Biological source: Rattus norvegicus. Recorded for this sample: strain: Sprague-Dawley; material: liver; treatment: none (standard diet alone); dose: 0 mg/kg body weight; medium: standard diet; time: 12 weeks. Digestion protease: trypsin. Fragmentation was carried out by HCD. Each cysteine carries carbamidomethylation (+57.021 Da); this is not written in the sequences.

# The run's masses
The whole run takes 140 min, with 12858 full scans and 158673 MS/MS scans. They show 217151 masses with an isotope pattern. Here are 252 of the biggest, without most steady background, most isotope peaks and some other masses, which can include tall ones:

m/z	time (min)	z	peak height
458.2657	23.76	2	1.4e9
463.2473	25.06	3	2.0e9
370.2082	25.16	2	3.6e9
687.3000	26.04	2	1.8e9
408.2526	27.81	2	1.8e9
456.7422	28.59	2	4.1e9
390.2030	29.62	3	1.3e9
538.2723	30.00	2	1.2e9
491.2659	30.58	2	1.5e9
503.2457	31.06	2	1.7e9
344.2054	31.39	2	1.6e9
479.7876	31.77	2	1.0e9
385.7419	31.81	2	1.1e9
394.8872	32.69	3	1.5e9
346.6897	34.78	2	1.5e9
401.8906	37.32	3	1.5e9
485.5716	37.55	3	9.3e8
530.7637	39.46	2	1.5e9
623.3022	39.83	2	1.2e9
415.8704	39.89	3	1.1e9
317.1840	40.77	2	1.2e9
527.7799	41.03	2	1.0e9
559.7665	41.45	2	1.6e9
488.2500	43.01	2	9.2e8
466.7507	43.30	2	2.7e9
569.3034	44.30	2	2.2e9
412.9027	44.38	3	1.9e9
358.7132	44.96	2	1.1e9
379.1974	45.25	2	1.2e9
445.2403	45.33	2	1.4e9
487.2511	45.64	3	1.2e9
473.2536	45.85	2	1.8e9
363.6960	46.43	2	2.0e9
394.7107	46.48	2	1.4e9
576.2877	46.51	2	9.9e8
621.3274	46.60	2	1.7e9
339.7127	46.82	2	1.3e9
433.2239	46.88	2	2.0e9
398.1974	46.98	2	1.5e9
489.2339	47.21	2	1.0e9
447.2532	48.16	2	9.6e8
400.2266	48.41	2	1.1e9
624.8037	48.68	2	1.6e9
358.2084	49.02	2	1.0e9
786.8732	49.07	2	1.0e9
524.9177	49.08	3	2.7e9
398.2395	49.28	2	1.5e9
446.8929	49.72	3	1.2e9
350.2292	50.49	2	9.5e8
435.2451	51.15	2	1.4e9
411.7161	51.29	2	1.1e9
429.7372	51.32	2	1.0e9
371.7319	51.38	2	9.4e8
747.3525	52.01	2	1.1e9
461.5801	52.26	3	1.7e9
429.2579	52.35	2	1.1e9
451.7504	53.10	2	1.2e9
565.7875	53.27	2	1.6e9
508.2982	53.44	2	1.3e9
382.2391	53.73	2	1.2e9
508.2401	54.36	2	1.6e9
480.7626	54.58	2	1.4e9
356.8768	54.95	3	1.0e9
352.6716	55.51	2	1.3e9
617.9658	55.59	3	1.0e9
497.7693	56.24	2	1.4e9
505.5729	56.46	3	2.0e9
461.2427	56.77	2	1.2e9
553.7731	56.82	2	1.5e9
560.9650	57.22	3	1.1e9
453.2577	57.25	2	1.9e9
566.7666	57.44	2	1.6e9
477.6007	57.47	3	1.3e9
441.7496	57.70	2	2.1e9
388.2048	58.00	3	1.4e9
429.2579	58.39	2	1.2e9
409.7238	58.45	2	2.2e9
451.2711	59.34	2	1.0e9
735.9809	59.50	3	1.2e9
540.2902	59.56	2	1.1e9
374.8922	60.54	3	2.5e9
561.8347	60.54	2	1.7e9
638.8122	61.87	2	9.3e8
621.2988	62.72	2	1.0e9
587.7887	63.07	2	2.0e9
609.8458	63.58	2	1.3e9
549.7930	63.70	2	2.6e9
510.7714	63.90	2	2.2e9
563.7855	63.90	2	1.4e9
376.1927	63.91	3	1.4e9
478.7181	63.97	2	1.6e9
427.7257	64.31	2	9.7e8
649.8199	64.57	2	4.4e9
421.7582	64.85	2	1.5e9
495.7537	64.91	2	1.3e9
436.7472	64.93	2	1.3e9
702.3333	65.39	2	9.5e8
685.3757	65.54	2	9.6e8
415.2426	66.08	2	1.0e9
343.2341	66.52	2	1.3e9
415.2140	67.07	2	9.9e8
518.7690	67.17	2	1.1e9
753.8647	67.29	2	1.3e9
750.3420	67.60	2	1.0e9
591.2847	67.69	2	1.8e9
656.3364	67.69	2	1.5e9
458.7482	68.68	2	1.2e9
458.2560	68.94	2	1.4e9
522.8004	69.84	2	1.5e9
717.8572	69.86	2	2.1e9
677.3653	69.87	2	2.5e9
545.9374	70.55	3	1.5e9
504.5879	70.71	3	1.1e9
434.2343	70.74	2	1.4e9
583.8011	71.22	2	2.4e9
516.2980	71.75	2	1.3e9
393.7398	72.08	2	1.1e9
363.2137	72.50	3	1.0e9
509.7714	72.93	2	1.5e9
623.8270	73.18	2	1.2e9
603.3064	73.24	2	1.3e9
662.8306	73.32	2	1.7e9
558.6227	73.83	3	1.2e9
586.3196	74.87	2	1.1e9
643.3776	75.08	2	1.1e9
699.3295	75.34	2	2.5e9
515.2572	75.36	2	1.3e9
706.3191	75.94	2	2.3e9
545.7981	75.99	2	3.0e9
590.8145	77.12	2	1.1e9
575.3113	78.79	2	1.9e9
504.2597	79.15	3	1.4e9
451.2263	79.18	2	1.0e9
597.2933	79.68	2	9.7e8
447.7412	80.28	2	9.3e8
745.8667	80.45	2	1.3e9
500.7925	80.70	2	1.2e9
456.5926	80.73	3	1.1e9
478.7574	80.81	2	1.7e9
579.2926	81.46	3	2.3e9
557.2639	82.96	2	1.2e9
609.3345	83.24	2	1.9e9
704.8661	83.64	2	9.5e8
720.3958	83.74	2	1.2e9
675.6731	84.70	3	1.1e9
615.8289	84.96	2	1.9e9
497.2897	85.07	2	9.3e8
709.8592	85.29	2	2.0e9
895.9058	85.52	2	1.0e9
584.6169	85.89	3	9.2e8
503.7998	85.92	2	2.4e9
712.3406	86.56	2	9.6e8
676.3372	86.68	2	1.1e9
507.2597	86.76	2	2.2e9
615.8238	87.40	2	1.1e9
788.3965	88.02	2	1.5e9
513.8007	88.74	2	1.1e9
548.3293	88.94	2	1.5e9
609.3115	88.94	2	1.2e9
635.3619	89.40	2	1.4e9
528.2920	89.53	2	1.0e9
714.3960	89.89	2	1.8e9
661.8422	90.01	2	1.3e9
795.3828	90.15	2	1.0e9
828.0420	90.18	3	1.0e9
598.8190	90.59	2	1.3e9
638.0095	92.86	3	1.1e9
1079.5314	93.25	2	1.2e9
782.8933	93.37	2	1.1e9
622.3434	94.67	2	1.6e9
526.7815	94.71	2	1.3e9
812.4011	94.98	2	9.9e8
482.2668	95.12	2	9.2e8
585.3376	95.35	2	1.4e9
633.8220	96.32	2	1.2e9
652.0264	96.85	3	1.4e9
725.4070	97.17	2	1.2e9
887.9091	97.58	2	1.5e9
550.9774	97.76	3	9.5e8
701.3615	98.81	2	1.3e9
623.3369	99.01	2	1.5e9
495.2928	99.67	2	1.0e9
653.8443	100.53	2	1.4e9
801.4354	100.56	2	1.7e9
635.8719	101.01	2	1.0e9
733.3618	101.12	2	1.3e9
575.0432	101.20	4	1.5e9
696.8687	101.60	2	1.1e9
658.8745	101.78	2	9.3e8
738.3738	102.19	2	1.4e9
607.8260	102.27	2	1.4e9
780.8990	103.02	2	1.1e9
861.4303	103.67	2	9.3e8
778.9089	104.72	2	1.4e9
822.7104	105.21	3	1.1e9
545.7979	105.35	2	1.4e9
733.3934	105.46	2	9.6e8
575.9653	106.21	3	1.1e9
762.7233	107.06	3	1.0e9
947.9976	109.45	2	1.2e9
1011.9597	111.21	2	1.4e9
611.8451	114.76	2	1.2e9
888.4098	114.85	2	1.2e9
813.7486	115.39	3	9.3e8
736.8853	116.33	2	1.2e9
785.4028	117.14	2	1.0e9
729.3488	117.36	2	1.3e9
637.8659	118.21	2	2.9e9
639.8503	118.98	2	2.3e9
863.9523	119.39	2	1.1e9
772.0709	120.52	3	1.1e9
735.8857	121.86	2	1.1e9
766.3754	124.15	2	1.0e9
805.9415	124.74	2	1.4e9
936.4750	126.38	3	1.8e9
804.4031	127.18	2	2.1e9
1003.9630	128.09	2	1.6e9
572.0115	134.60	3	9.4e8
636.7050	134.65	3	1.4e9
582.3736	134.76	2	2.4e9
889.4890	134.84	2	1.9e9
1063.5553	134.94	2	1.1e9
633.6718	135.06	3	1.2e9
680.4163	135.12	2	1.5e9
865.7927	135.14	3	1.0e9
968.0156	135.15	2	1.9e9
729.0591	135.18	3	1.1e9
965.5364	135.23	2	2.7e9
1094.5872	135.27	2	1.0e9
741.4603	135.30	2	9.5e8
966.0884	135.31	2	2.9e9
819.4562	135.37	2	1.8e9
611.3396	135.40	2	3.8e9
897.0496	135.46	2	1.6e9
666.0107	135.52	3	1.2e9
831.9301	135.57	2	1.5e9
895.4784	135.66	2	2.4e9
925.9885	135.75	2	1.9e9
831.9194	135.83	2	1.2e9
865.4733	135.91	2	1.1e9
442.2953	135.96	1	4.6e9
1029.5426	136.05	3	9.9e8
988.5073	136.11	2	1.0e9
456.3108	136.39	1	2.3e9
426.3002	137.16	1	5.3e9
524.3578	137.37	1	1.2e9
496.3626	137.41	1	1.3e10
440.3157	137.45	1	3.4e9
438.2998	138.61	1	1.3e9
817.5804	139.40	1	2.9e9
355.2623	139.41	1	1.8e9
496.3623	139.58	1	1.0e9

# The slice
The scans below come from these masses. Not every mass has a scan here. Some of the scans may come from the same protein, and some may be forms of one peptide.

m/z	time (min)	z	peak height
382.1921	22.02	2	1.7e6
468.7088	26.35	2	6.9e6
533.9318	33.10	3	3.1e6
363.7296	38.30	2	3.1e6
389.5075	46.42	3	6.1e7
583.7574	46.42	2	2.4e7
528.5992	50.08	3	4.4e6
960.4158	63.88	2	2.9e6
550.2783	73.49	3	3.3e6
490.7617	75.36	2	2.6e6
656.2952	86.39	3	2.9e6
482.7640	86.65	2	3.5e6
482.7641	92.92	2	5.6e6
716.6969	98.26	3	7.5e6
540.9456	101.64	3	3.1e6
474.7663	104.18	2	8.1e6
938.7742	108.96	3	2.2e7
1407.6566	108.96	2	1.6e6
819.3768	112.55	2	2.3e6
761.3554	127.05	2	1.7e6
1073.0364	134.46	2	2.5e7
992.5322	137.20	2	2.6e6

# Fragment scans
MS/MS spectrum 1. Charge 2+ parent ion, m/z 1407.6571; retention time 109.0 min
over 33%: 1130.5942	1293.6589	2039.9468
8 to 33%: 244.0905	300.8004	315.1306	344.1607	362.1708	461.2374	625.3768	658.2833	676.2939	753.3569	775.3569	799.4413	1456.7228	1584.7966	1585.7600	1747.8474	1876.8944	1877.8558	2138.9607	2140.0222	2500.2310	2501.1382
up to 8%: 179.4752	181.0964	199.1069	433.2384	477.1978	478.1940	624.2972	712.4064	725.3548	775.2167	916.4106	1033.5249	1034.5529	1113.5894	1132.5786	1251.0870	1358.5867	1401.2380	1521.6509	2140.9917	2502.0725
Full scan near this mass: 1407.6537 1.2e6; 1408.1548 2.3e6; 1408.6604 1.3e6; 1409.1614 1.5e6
Ranked matches:
1) DAGAPTYVYEYQYYPSFSSPQRPK: 99%
Source protein: Liver carboxylesterase B-1 (Q63010)
Interpreted peaks:
625.3768  y5
712.4064  y6
799.4413  y7
1130.5942  y10
1293.6589  y11
1456.7228  y12
1584.7966  y13
1747.8474  y14
1876.8944  y15
2039.9468  y16
244.0905  b3
315.1306  b4
676.2939  b7
775.3569  b8
1358.5867  b12
1521.6509  b13
658.2833  b7-H2O
181.0964  int(PT-H2O)
199.1069  int(PT)
344.1607  int(PTY-H2O)
362.1708  int(PTY)
461.2374  int(PTYV)

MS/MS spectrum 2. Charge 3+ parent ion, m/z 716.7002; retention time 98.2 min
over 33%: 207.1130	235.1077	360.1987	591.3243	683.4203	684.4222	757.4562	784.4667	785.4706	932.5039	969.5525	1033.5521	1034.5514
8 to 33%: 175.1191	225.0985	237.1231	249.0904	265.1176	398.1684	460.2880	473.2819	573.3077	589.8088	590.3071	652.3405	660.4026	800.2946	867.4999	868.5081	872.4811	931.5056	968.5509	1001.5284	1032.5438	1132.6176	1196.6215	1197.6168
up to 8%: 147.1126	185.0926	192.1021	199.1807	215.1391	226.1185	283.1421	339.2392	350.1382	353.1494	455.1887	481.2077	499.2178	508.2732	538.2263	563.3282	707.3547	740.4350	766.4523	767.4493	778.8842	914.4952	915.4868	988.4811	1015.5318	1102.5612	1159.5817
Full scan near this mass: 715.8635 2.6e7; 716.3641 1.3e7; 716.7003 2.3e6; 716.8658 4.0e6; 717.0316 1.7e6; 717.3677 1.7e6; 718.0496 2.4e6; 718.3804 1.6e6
Ranked matches:
1) HSPLGVPGAGDGTEDPSLTALR selected as M+1: 90%
Source protein: Palmdelphin (Palmd, Q4KM62)
Interpreted peaks:
175.1191  y1
460.2880  y4
660.4026  y6
757.4562  y7
872.4811  y8
1001.5284  y9
1102.5612  y10
1159.5817  y11
778.8842  y16++
225.0985  b2
591.3243  b6
988.4811  b11
740.4350  y7-NH3
573.3077  b6-H2O
563.3282  a6

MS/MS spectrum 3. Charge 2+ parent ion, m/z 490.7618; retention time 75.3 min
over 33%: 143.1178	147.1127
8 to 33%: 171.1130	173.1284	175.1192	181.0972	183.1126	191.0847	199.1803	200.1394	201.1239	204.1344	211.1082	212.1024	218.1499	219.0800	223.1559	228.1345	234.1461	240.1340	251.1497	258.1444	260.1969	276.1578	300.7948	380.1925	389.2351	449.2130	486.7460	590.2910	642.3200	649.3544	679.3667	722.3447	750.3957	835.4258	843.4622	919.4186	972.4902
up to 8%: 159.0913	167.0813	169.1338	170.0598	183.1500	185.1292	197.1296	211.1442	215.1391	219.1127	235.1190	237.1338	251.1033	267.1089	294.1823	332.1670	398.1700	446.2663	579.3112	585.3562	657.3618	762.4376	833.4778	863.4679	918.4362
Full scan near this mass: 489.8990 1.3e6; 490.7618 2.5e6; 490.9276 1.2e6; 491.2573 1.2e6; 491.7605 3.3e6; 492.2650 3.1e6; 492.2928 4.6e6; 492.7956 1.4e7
Ranked matches:
1) M[+15.9949]AIM[+15.9949]LLEK: 99%
Source protein: Liver carboxylesterase B-1 (Q63010)
Interpreted peaks:
147.1127  y1
276.1578  y2
389.2351  y3
649.3544  y5
762.4376  y6
833.4778  y7
219.0800  b2
332.1670  b3
258.1444  y2-H2O
585.3562  y5-CH4SO
191.0847  a2
Likely also present: GLQTVHINENFAK, 3+, precursor 490.93. Ions: b2 171.1130, y2 218.1499, y6 722.3447, y7 835.4258, b8 863.4679, y8 972.4902

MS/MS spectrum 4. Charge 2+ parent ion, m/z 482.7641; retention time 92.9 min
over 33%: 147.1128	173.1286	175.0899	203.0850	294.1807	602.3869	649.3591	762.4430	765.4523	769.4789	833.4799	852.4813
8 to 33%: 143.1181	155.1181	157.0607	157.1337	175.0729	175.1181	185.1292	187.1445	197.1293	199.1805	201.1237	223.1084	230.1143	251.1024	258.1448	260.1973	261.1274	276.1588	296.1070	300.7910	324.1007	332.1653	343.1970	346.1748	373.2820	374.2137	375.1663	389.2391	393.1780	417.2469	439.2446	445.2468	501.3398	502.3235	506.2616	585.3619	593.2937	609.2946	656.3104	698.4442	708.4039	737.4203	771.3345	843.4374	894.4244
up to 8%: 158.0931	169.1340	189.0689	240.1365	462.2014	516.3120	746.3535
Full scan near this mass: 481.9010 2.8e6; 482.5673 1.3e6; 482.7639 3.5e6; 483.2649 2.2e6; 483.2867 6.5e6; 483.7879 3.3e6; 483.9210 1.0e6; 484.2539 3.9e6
Against scan 3, the neutral mass is about 16.00 Da lighter. Shared peaks include scan 3's y1, y2, y3, y5, y6 and y7. Moved by the same mass: scan 3's b2 to 203.0850.
Ranked matches:
1) MAIM[+15.9949]LLEK: 99%
Source protein: Liver carboxylesterase B-1 (Q63010)
Interpreted peaks:
147.1128  y1
276.1588  y2
389.2391  y3
502.3235  y4
649.3591  y5
762.4430  y6
833.4799  y7
417.2469  y7++
203.0850  b2
258.1448  y2-H2O
585.3619  y5-CH4SO
698.4442  y6-CH4SO
769.4789  y7-CH4SO
175.0899  a2
332.1653  int(AIM[+15.9949])
374.2137  int(IM[+15.9949]L)
445.2468  int(AIM[+15.9949]L)

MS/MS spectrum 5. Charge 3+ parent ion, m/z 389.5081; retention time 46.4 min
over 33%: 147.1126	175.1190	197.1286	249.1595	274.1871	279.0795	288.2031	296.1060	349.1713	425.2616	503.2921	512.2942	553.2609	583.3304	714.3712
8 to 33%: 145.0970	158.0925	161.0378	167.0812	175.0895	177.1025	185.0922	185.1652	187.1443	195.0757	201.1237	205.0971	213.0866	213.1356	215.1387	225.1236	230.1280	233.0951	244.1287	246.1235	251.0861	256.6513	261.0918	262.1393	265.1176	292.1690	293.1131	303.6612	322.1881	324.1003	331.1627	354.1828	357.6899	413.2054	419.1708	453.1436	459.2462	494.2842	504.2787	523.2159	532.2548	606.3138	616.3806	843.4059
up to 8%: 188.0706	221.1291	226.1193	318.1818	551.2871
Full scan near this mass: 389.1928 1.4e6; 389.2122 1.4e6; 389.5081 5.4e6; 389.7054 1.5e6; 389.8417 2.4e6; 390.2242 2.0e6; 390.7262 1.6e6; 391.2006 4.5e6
Ranked matches:
1) CYEMASHLR: 99%
Source protein: Profilin-1 (Pfn1, P62963)
Interpreted peaks:
175.1190  y1
288.2031  y2
425.2616  y3
213.1356  y3++
512.2942  y4
256.6513  y4++
583.3304  y5
292.1690  y5++
714.3712  y6
357.6899  y6++
843.4059  y7
324.1003  b2
453.1436  b3
158.0925  y1-NH3
494.2842  y4-H2O
413.2054  y7-H2O++
296.1060  a2
233.0951  int(EM-CO)
261.0918  int(EM)
265.1176  int(YE-CO)
293.1131  int(YE)

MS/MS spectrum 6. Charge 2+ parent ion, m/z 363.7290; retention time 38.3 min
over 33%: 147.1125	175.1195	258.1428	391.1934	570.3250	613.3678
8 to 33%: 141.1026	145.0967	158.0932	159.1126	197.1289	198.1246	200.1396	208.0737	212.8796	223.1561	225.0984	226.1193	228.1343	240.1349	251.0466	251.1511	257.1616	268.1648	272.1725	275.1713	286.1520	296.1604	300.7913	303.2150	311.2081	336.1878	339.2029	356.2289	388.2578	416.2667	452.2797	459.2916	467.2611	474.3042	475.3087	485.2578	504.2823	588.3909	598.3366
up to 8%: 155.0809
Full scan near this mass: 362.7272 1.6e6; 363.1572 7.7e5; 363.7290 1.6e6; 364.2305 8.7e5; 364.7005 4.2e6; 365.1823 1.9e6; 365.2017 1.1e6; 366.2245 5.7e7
Ranked matches:
1) LAT[-18.0106]ALQK: 85%
Source protein: Tropomyosin alpha-3 chain (Tpm3, Q63610) (or a close relative)
Interpreted peaks:
147.1125  y1
275.1713  y2
388.2578  y3
459.2916  y4
613.3678  y6
268.1648  b3
339.2029  b4
257.1616  y2-H2O
258.1428  y2-NH3
311.2081  a4
226.1193  int(AT[-18.0106]A)

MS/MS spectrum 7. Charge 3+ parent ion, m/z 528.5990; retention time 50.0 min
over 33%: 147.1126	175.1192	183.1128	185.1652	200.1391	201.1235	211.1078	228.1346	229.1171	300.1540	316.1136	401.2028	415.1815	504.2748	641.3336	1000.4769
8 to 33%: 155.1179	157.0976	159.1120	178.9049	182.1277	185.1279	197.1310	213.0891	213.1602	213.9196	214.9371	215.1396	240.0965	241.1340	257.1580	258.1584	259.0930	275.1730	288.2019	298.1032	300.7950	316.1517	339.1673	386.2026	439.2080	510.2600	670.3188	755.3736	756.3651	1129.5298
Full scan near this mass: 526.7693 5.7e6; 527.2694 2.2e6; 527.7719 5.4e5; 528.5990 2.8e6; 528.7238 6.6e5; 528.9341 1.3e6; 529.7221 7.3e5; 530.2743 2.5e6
Ranked matches:
1) VQQVEEMVHTQQK: 99%
Source protein: Palmdelphin (Palmd, Q4KM62)
Interpreted peaks:
147.1126  y1
275.1730  y2
504.2748  y4
641.3336  y5
1000.4769  y8
1129.5298  y9
228.1346  b2
257.1580  y2-H2O
386.2026  y3-NH3
670.3188  y11-NH3++
211.1078  b2-NH3
339.1673  b3-NH3
200.1391  a2

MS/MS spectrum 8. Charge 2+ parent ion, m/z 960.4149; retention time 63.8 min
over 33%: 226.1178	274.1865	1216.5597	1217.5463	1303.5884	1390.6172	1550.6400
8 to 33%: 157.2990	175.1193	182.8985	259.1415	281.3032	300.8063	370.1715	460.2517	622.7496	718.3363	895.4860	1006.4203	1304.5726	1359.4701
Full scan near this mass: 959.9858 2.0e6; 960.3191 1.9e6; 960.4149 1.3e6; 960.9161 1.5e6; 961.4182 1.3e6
Ranked matches:
1) SGPQCSSPICQEEADVR: 99%
Source protein: Palmdelphin (Palmd, Q4KM62)
Interpreted peaks:
175.1193  y1
274.1865  y2
460.2517  y4
718.3363  y6
1006.4203  y8
1216.5597  y10
1303.5884  y11
1390.6172  y12
1550.6400  y13
370.1715  b4
226.1178  int(PQ)

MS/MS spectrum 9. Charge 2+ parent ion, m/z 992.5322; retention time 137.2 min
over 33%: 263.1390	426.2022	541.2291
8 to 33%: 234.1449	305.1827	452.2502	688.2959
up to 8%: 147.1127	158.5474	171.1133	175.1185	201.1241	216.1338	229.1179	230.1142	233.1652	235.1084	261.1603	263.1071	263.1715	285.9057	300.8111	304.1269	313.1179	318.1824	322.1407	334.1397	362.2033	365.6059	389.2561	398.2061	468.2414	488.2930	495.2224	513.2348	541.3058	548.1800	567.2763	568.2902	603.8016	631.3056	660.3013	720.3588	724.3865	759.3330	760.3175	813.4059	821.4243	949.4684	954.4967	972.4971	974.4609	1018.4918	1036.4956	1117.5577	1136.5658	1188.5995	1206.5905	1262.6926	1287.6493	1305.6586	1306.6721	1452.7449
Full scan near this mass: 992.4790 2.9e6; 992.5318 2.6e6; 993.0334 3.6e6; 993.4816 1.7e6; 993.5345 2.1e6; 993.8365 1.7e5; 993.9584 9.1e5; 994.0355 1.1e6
Ranked matches:
1) YASLEGVTQSVAVFLGVPF: 90%
Source protein: Liver carboxylesterase B-1 (Q63010)
Interpreted peaks:
263.1390  y2
362.2033  y3
235.1084  b2
322.1407  b3
720.3588  b7
949.4684  b9
1036.4956  b10
1206.5905  b12
1305.6586  b13
1452.7449  b14
304.1269  b3-H2O
1018.4918  b10-H2O
1117.5577  b11-H2O
1188.5995  b12-H2O
1287.6493  b13-H2O
318.1824  int(AVF)
1306.6721  b13 isotope

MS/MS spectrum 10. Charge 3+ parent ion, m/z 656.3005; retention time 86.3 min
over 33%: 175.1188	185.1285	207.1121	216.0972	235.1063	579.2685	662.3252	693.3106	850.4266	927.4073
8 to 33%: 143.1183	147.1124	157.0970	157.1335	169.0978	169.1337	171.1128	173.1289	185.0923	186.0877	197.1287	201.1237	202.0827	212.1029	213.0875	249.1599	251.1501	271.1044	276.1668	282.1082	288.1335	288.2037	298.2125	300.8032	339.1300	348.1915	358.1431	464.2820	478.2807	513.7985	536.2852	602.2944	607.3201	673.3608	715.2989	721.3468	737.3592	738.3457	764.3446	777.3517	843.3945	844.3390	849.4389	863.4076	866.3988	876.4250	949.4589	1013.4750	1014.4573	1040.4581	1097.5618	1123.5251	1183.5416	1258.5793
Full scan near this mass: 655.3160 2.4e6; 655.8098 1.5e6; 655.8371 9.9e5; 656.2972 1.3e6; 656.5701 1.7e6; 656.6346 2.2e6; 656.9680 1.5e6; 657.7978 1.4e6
Ranked matches:
1) SPTEYHEPVYANPFCR: 99%
Source protein: Palmdelphin (Palmd, Q4KM62)
Interpreted peaks:
175.1188  y1
579.2685  y4
693.3106  y5
764.3446  y6
927.4073  y7
1123.5251  y9
185.0923  b2
715.2989  b6
844.3390  b7
1040.4581  b9
157.0970  a2

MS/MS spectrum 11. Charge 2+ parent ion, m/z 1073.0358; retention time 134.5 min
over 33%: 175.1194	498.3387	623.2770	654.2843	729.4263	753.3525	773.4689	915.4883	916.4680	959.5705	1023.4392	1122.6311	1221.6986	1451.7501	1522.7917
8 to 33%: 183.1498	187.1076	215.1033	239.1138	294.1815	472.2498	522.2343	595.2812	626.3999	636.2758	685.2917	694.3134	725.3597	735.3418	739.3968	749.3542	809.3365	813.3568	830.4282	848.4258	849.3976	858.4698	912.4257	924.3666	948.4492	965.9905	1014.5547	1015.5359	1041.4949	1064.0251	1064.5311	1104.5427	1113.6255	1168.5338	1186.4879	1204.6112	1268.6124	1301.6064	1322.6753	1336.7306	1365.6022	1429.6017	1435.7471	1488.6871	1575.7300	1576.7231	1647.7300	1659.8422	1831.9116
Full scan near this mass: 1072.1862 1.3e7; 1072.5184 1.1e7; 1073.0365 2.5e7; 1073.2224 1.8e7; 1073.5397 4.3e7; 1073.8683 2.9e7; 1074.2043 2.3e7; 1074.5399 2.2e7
Ranked matches:
1) DVVGDHADDVYSVFGAPILR: 99%
Source protein: Liver carboxylesterase B-1 (Q63010)
Interpreted peaks:
175.1194  y1
498.3387  y4
626.3999  y6
773.4689  y7
959.5705  y9
1122.6311  y10
1221.6986  y11
1336.7306  y12
1451.7501  y13
1522.7917  y14
1659.8422  y15
830.4282  y15++
1831.9116  y17
916.4680  y17++
965.9905  y18++
1015.5359  y19++
215.1033  b2
623.2770  b6
694.3134  b7
809.3365  b8
924.3666  b9
1023.4392  b10
1186.4879  b11
1647.7300  b16
187.1076  a2
595.2812  a6
1064.0251  precursor-H2O++
1064.5311  precursor-NH3++
Likely also present: THTQDAVPLTLGQEFSGYVQQVQYAM[+15.9949]ER, 3+, precursor 1071.52. Ions: b2 239.1138, y4 522.2343, b6 654.2843, b7 753.3525, y6 813.3568, y7 912.4257

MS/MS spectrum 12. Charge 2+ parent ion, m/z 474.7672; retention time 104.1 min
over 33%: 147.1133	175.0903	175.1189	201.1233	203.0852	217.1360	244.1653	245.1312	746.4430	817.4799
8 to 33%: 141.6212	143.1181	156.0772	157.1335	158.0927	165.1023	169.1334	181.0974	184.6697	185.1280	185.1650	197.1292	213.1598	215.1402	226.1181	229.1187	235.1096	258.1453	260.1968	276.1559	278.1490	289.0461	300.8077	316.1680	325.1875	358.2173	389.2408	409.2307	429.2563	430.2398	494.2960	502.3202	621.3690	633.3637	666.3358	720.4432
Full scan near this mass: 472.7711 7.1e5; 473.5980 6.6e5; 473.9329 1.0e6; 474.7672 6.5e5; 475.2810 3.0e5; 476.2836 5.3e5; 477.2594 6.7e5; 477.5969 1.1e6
Against scan 4, the neutral mass is about 15.99 Da lighter. Recurring here: that scan's b2, y1, y2, y3 and y4. Shifted by that mass: that scan's y5 to 633.3637, y6 to 746.4430, y7 to 817.4799.
Ranked matches:
1) MAIMLLEK: 99%
Source protein: Liver carboxylesterase B-1 (Q63010)
Interpreted peaks:
147.1133  y1
276.1559  y2
389.2408  y3
502.3202  y4
633.3637  y5
746.4430  y6
817.4799  y7
203.0852  b2
316.1680  b3
258.1453  y2-H2O
175.0903  a2
358.2173  int(IML)
429.2563  int(AIML)

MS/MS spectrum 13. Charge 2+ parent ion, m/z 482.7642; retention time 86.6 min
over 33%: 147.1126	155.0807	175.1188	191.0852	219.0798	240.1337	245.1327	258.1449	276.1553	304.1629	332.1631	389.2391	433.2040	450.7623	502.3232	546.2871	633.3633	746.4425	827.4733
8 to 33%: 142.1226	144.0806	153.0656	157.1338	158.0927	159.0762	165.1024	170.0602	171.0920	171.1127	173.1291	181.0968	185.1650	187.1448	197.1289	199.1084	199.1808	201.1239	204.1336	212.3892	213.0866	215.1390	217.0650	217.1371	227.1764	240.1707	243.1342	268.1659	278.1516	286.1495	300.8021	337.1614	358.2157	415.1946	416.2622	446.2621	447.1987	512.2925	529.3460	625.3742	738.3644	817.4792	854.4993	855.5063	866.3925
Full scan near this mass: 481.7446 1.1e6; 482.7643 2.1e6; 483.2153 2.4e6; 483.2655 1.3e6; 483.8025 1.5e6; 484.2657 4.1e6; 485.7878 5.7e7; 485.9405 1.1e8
Same precursor as scan 4, but 6 min earlier. A modification may sit on another residue here, which would move the fragments between the two sites. Shared peaks include scan 4's y1, y2, y3 and y4.
Ranked matches:
1) M[+15.9949]AIMLLEK: 99%
Source protein: Liver carboxylesterase B-1 (Q63010)
Interpreted peaks:
147.1126  y1
276.1553  y2
389.2391  y3
502.3232  y4
633.3633  y5
746.4425  y6
817.4792  y7
219.0798  b2
332.1631  b3
258.1449  y2-H2O
155.0807  b2-CH4SO
268.1659  b3-CH4SO
512.2925  b5-CH4SO
625.3742  b6-CH4SO
191.0852  a2
450.7623  precursor-CH4SO++
358.2157  int(IML)

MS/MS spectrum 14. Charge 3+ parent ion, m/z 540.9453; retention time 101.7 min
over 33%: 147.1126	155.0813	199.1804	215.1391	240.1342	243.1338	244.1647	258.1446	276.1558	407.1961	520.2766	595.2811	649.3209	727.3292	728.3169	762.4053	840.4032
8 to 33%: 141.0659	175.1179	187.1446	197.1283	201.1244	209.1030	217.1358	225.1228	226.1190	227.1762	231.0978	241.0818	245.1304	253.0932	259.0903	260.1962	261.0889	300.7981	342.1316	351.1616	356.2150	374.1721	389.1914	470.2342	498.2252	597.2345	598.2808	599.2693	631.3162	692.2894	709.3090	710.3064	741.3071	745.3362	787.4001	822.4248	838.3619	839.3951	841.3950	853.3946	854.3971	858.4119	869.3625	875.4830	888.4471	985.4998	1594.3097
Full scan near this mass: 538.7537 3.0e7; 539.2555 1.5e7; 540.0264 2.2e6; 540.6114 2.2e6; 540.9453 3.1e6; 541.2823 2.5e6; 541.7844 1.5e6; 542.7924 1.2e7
Ranked matches:
1) QKTEEELLEIMEK selected as M+1: 75%
2) QKTEEEILEIMEK selected as M+1: 20%
Leucine and isoleucine cannot be told apart here.
Source protein: Liver carboxylesterase B-1 (Q63010)
Interpreted peaks for the first candidate:
147.1126  y1
276.1558  y2
407.1961  y3
520.2766  y4
649.3209  y5
762.4053  y6
875.4830  y7
745.3362  b6
858.4119  b7
258.1446  y2-H2O
631.3162  y5-H2O
240.1342  b2-NH3
598.2808  b5-H2O
599.2693  b5-NH3
727.3292  b6-H2O
728.3169  b6-NH3
840.4032  b7-H2O
841.3950  b7-NH3
199.1804  int(LL-CO)
215.1391  int(EL-CO)
217.1358  int(IM-CO)
225.1228  int(EL-H2O)
227.1762  int(LL)
231.0978  int(TE)
241.0818  int(EE-H2O)
243.1338  int(EL)
245.1304  int(IM)
259.0903  int(EE)
261.0889  int(ME)
356.2150  int(ELL)
374.1721  int(EIM)

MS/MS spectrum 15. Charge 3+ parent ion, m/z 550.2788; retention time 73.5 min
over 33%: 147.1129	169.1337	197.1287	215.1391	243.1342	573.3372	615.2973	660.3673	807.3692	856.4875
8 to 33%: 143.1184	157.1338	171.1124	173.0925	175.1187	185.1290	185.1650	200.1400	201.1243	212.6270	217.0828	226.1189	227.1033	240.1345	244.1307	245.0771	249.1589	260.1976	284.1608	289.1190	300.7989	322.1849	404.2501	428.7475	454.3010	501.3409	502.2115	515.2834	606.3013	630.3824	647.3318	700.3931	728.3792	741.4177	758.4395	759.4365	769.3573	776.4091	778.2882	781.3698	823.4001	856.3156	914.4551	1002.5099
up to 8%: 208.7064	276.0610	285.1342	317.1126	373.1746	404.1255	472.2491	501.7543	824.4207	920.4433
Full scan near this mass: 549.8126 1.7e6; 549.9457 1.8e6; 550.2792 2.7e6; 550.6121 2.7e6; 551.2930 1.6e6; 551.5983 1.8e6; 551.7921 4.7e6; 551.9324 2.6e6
Ranked matches:
1) DKEEILICDQASVK selected as M+1: 85%
Source protein: Ubiquilin-4 (Ubqln4, D4A3P1)
Interpreted peaks:
147.1129  y1
404.2501  y4
647.3318  y6
807.3692  y7
920.4433  y8
244.1307  b2
373.1746  b3
502.2115  b4
615.2973  b5
728.3792  b6
515.2834  y5-NH3
226.1189  b2-H2O
227.1033  b2-NH3
824.4207  precursor++
404.1255  int(CDQ)

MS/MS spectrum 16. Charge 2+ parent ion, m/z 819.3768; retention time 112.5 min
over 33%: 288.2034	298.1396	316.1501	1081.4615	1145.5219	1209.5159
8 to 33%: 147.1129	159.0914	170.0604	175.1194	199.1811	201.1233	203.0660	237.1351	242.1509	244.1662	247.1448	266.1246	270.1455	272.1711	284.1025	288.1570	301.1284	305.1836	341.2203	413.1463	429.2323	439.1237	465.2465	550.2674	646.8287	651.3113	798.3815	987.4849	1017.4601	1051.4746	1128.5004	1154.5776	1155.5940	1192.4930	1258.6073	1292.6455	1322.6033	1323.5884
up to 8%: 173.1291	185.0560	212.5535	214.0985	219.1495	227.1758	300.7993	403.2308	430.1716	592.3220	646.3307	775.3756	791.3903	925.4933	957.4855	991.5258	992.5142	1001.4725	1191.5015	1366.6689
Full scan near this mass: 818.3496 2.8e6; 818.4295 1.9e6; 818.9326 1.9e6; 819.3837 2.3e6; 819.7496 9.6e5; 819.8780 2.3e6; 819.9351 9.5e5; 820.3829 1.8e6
Ranked matches:
1) DSLLQD[-18.0106]GEFTM[+15.9949]DLR: 70%
2) DSLLQDGE[-18.0106]FTM[+15.9949]DLR: 15%
Positional isomers that this scan does not fully resolve.
Source protein: Profilin-1 (Pfn1, P62963)
Interpreted peaks for the first candidate:
175.1194  y1
288.2034  y2
403.2308  y3
550.2674  y4
651.3113  y5
798.3815  y6
1081.4615  y9
1209.5159  y10
1322.6033  y11
203.0660  b2
316.1501  b3
429.2323  b4
1017.4601  y9-CH4SO
1145.5219  y10-CH4SO
1191.5015  y10-H2O
1192.4930  y10-NH3
1258.6073  y11-CH4SO
185.0560  b2-H2O
298.1396  b3-H2O
288.1570  a3
173.1291  int(SL-CO)
199.1811  int(LL-CO)
201.1233  int(SL)
227.1758  int(LL)
242.1509  int(LQ)

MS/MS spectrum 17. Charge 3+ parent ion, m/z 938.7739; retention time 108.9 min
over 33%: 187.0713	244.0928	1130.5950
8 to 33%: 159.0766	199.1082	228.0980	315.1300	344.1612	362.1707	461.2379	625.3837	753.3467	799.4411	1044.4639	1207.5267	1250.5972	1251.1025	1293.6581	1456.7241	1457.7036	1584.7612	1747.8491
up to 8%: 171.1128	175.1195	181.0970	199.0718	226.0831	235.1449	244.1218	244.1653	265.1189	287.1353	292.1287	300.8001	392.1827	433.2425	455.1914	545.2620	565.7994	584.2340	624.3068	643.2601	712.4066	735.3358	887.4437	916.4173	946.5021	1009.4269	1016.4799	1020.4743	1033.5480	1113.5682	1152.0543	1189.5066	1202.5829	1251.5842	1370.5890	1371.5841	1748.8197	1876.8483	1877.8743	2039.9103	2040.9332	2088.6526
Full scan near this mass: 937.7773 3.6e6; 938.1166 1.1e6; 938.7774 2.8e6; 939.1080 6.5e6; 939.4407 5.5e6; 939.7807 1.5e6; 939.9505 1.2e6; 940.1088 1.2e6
The same neutral mass as scan 1, at another charge and at about the same time. The peaks in common include that scan's b4, y5, y6, y7, y10, y11, y12 and y14.
Ranked matches:
1) DAGAPTYVYEYQYYPSFSSPQRPK: 99%
Source protein: Liver carboxylesterase B-1 (Q63010)
Interpreted peaks:
244.1653  y2
625.3837  y5
712.4066  y6
799.4411  y7
946.5021  y8
1033.5480  y9
1130.5950  y10
565.7994  y10++
1293.6581  y11
1456.7241  y12
1584.7612  y13
1747.8491  y14
1020.4743  y16++
1250.5972  y20++
187.0713  b2
244.0928  b3
315.1300  b4
1113.5682  y10-NH3
226.0831  b3-H2O
159.0766  a2
287.1353  a4
171.1128  int(PT-CO)
181.0970  int(PT-H2O)
199.1082  int(PT)
265.1189  int(TY)
292.1287  int(YQ)
344.1612  int(PTY-H2O)
362.1707  int(PTY)
392.1827  int(VYE)
455.1914  int(YQY)
461.2379  int(PTYV)
584.2340  int(YEYQ)
624.3068  int(PTYVY)
753.3467  int(PTYVYE)
1251.1025  y20++ isotope

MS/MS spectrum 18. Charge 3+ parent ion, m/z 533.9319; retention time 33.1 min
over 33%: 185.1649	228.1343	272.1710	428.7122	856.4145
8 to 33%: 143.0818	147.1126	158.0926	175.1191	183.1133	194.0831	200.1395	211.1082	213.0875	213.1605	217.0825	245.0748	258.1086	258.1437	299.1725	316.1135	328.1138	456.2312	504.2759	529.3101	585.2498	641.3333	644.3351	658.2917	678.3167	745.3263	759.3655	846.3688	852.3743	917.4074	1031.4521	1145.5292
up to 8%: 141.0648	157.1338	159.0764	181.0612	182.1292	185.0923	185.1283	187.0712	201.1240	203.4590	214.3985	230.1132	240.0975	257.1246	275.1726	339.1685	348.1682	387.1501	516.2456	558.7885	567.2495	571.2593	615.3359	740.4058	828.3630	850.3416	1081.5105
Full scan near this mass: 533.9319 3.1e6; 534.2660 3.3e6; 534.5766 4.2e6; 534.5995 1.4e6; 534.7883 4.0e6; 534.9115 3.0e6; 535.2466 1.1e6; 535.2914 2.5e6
Relative to scan 7, the neutral mass is about 16.00 Da heavier. The peaks in common include scan 7's b2, y1, y2, y4 and y5. Shifted by that mass: that scan's y9 to 1145.5292.
Ranked matches:
1) VQQVEEM[+15.9949]VHTQQK: 99%
Source protein: Palmdelphin (Palmd, Q4KM62)
Interpreted peaks:
147.1126  y1
275.1726  y2
504.2759  y4
641.3333  y5
740.4058  y6
1145.5292  y9
228.1343  b2
258.1437  y2-NH3
678.3167  y11-NH3++
211.1082  b2-NH3
339.1685  b3-NH3
200.1395  a2

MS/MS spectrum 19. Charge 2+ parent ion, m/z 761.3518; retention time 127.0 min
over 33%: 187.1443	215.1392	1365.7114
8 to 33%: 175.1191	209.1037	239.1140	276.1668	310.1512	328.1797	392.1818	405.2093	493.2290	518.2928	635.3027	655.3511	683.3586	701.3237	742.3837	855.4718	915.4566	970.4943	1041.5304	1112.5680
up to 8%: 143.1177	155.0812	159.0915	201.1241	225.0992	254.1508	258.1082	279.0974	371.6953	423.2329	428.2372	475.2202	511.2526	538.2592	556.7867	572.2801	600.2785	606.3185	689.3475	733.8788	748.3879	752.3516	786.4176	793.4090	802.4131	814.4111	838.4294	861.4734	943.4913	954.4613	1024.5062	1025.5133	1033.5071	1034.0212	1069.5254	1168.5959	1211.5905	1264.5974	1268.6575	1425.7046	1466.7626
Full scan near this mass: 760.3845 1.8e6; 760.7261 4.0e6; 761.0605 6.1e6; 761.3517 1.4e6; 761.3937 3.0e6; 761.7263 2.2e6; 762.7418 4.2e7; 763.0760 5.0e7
Ranked matches:
1) QECGWLLPTMMR: 90%
Source protein: Liver carboxylesterase B-1 (Q63010)
Interpreted peaks:
175.1191  y1
635.3027  y5
748.3879  y6
861.4734  y7
1264.5974  y10
258.1082  b2
752.3516  precursor-H2O++
159.0915  imm(W)

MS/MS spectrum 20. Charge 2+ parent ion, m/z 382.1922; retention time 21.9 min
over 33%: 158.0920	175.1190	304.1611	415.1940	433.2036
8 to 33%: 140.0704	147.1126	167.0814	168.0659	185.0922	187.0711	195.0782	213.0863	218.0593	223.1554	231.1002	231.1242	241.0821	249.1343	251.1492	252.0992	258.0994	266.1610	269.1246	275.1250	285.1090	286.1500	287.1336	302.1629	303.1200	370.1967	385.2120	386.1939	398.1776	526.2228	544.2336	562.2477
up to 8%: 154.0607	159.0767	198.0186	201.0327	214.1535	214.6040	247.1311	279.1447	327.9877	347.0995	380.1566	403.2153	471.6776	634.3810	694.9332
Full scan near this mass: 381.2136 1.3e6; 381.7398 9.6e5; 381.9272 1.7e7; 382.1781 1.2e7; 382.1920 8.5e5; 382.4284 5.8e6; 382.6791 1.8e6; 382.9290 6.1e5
Ranked matches: no confident match

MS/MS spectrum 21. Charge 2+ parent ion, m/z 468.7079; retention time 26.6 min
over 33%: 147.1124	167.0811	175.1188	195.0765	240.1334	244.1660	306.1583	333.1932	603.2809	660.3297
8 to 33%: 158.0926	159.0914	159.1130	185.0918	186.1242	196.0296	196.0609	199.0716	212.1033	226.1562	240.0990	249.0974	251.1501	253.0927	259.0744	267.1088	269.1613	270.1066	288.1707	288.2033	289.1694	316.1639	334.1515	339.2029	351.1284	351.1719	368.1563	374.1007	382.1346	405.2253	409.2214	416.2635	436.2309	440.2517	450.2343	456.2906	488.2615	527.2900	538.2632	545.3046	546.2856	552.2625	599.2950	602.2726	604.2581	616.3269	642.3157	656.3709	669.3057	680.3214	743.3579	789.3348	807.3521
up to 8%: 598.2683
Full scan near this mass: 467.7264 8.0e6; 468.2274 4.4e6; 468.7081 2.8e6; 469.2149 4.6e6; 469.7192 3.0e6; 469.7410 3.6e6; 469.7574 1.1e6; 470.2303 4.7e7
Ranked matches:
1) EM[+15.9949]DEQIR: 98%
Source protein: Tropomyosin alpha-3 chain (Tpm3, Q63610)
Interpreted peaks:
175.1188  y1
288.2033  y2
416.2635  y3
545.3046  y4
660.3297  y5
158.0926  y1-NH3
527.2900  y4-H2O
642.3157  y5-H2O
259.0744  b2-H2O
374.1007  b3-H2O

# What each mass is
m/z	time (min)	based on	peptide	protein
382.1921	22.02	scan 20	not assigned	-
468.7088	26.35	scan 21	EM[+15.9949]DEQIR	Tpm3
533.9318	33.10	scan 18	VQQVEEM[+15.9949]VHTQQK	Palmd
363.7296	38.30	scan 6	LAT[-18.0106]ALQK	Tpm3 (or a close relative)
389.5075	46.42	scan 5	CYEMASHLR	Pfn1
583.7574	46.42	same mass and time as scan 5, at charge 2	CYEMASHLR	Pfn1
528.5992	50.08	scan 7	VQQVEEMVHTQQK	Palmd
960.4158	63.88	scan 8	SGPQCSSPICQEEADVR	Palmd
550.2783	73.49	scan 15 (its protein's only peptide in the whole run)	DKEEILICDQASVK selected as M+1	Ubqln4 (rests on one peptide)
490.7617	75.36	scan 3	M[+15.9949]AIM[+15.9949]LLEK	Liver carboxylesterase B-1 (Q63010)
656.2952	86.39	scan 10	SPTEYHEPVYANPFCR	Palmd
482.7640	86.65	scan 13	M[+15.9949]AIMLLEK	Liver carboxylesterase B-1 (Q63010)
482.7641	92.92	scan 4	MAIM[+15.9949]LLEK	Liver carboxylesterase B-1 (Q63010)
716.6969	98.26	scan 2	HSPLGVPGAGDGTEDPSLTALR selected as M+1	Palmd
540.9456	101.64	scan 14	QKTEEELLEIMEK selected as M+1 (I or L uncertain)	Liver carboxylesterase B-1 (Q63010)
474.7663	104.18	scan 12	MAIMLLEK	Liver carboxylesterase B-1 (Q63010)
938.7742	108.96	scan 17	DAGAPTYVYEYQYYPSFSSPQRPK	Liver carboxylesterase B-1 (Q63010)
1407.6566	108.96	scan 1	DAGAPTYVYEYQYYPSFSSPQRPK	Liver carboxylesterase B-1 (Q63010)
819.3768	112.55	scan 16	DSLLQD[-18.0106]GEFTM[+15.9949]DLR (site uncertain)	Pfn1
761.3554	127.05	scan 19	QECGWLLPTMMR	Liver carboxylesterase B-1 (Q63010)
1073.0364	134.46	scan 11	DVVGDHADDVYSVFGAPILR	Liver carboxylesterase B-1 (Q63010)
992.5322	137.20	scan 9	YASLEGVTQSVAVFLGVPF	Liver carboxylesterase B-1 (Q63010)

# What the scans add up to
- Scans 1, 3, 4, 9, 11, 12, 13, 14, 17 and 19: 6 peptides of Liver carboxylesterase B-1 (Q63010). These scans cover residues 37-55, 287-299, 352-363, 375-382 and 437-480 of its 561 residues.
- Scans 2, 7, 8, 10 and 18: 4 peptides of Palmdelphin (Palmd, Q4KM62). These scans cover residues 252-267, 334-346, 380-396 and 519-540 of its 551 residues.
- Scans 5 and 16: 2 peptides of Profilin-1 (Pfn1, P62963). These scans cover residues 76-89 and 128-136 of its 140 residues.
- Scans 6 and 21: 2 peptides of Tropomyosin alpha-3 chain (Tpm3, Q63610). These scans cover residues 70-76 and 156-162 of its 248 residues. 1 of the peptides could also come from a close relative.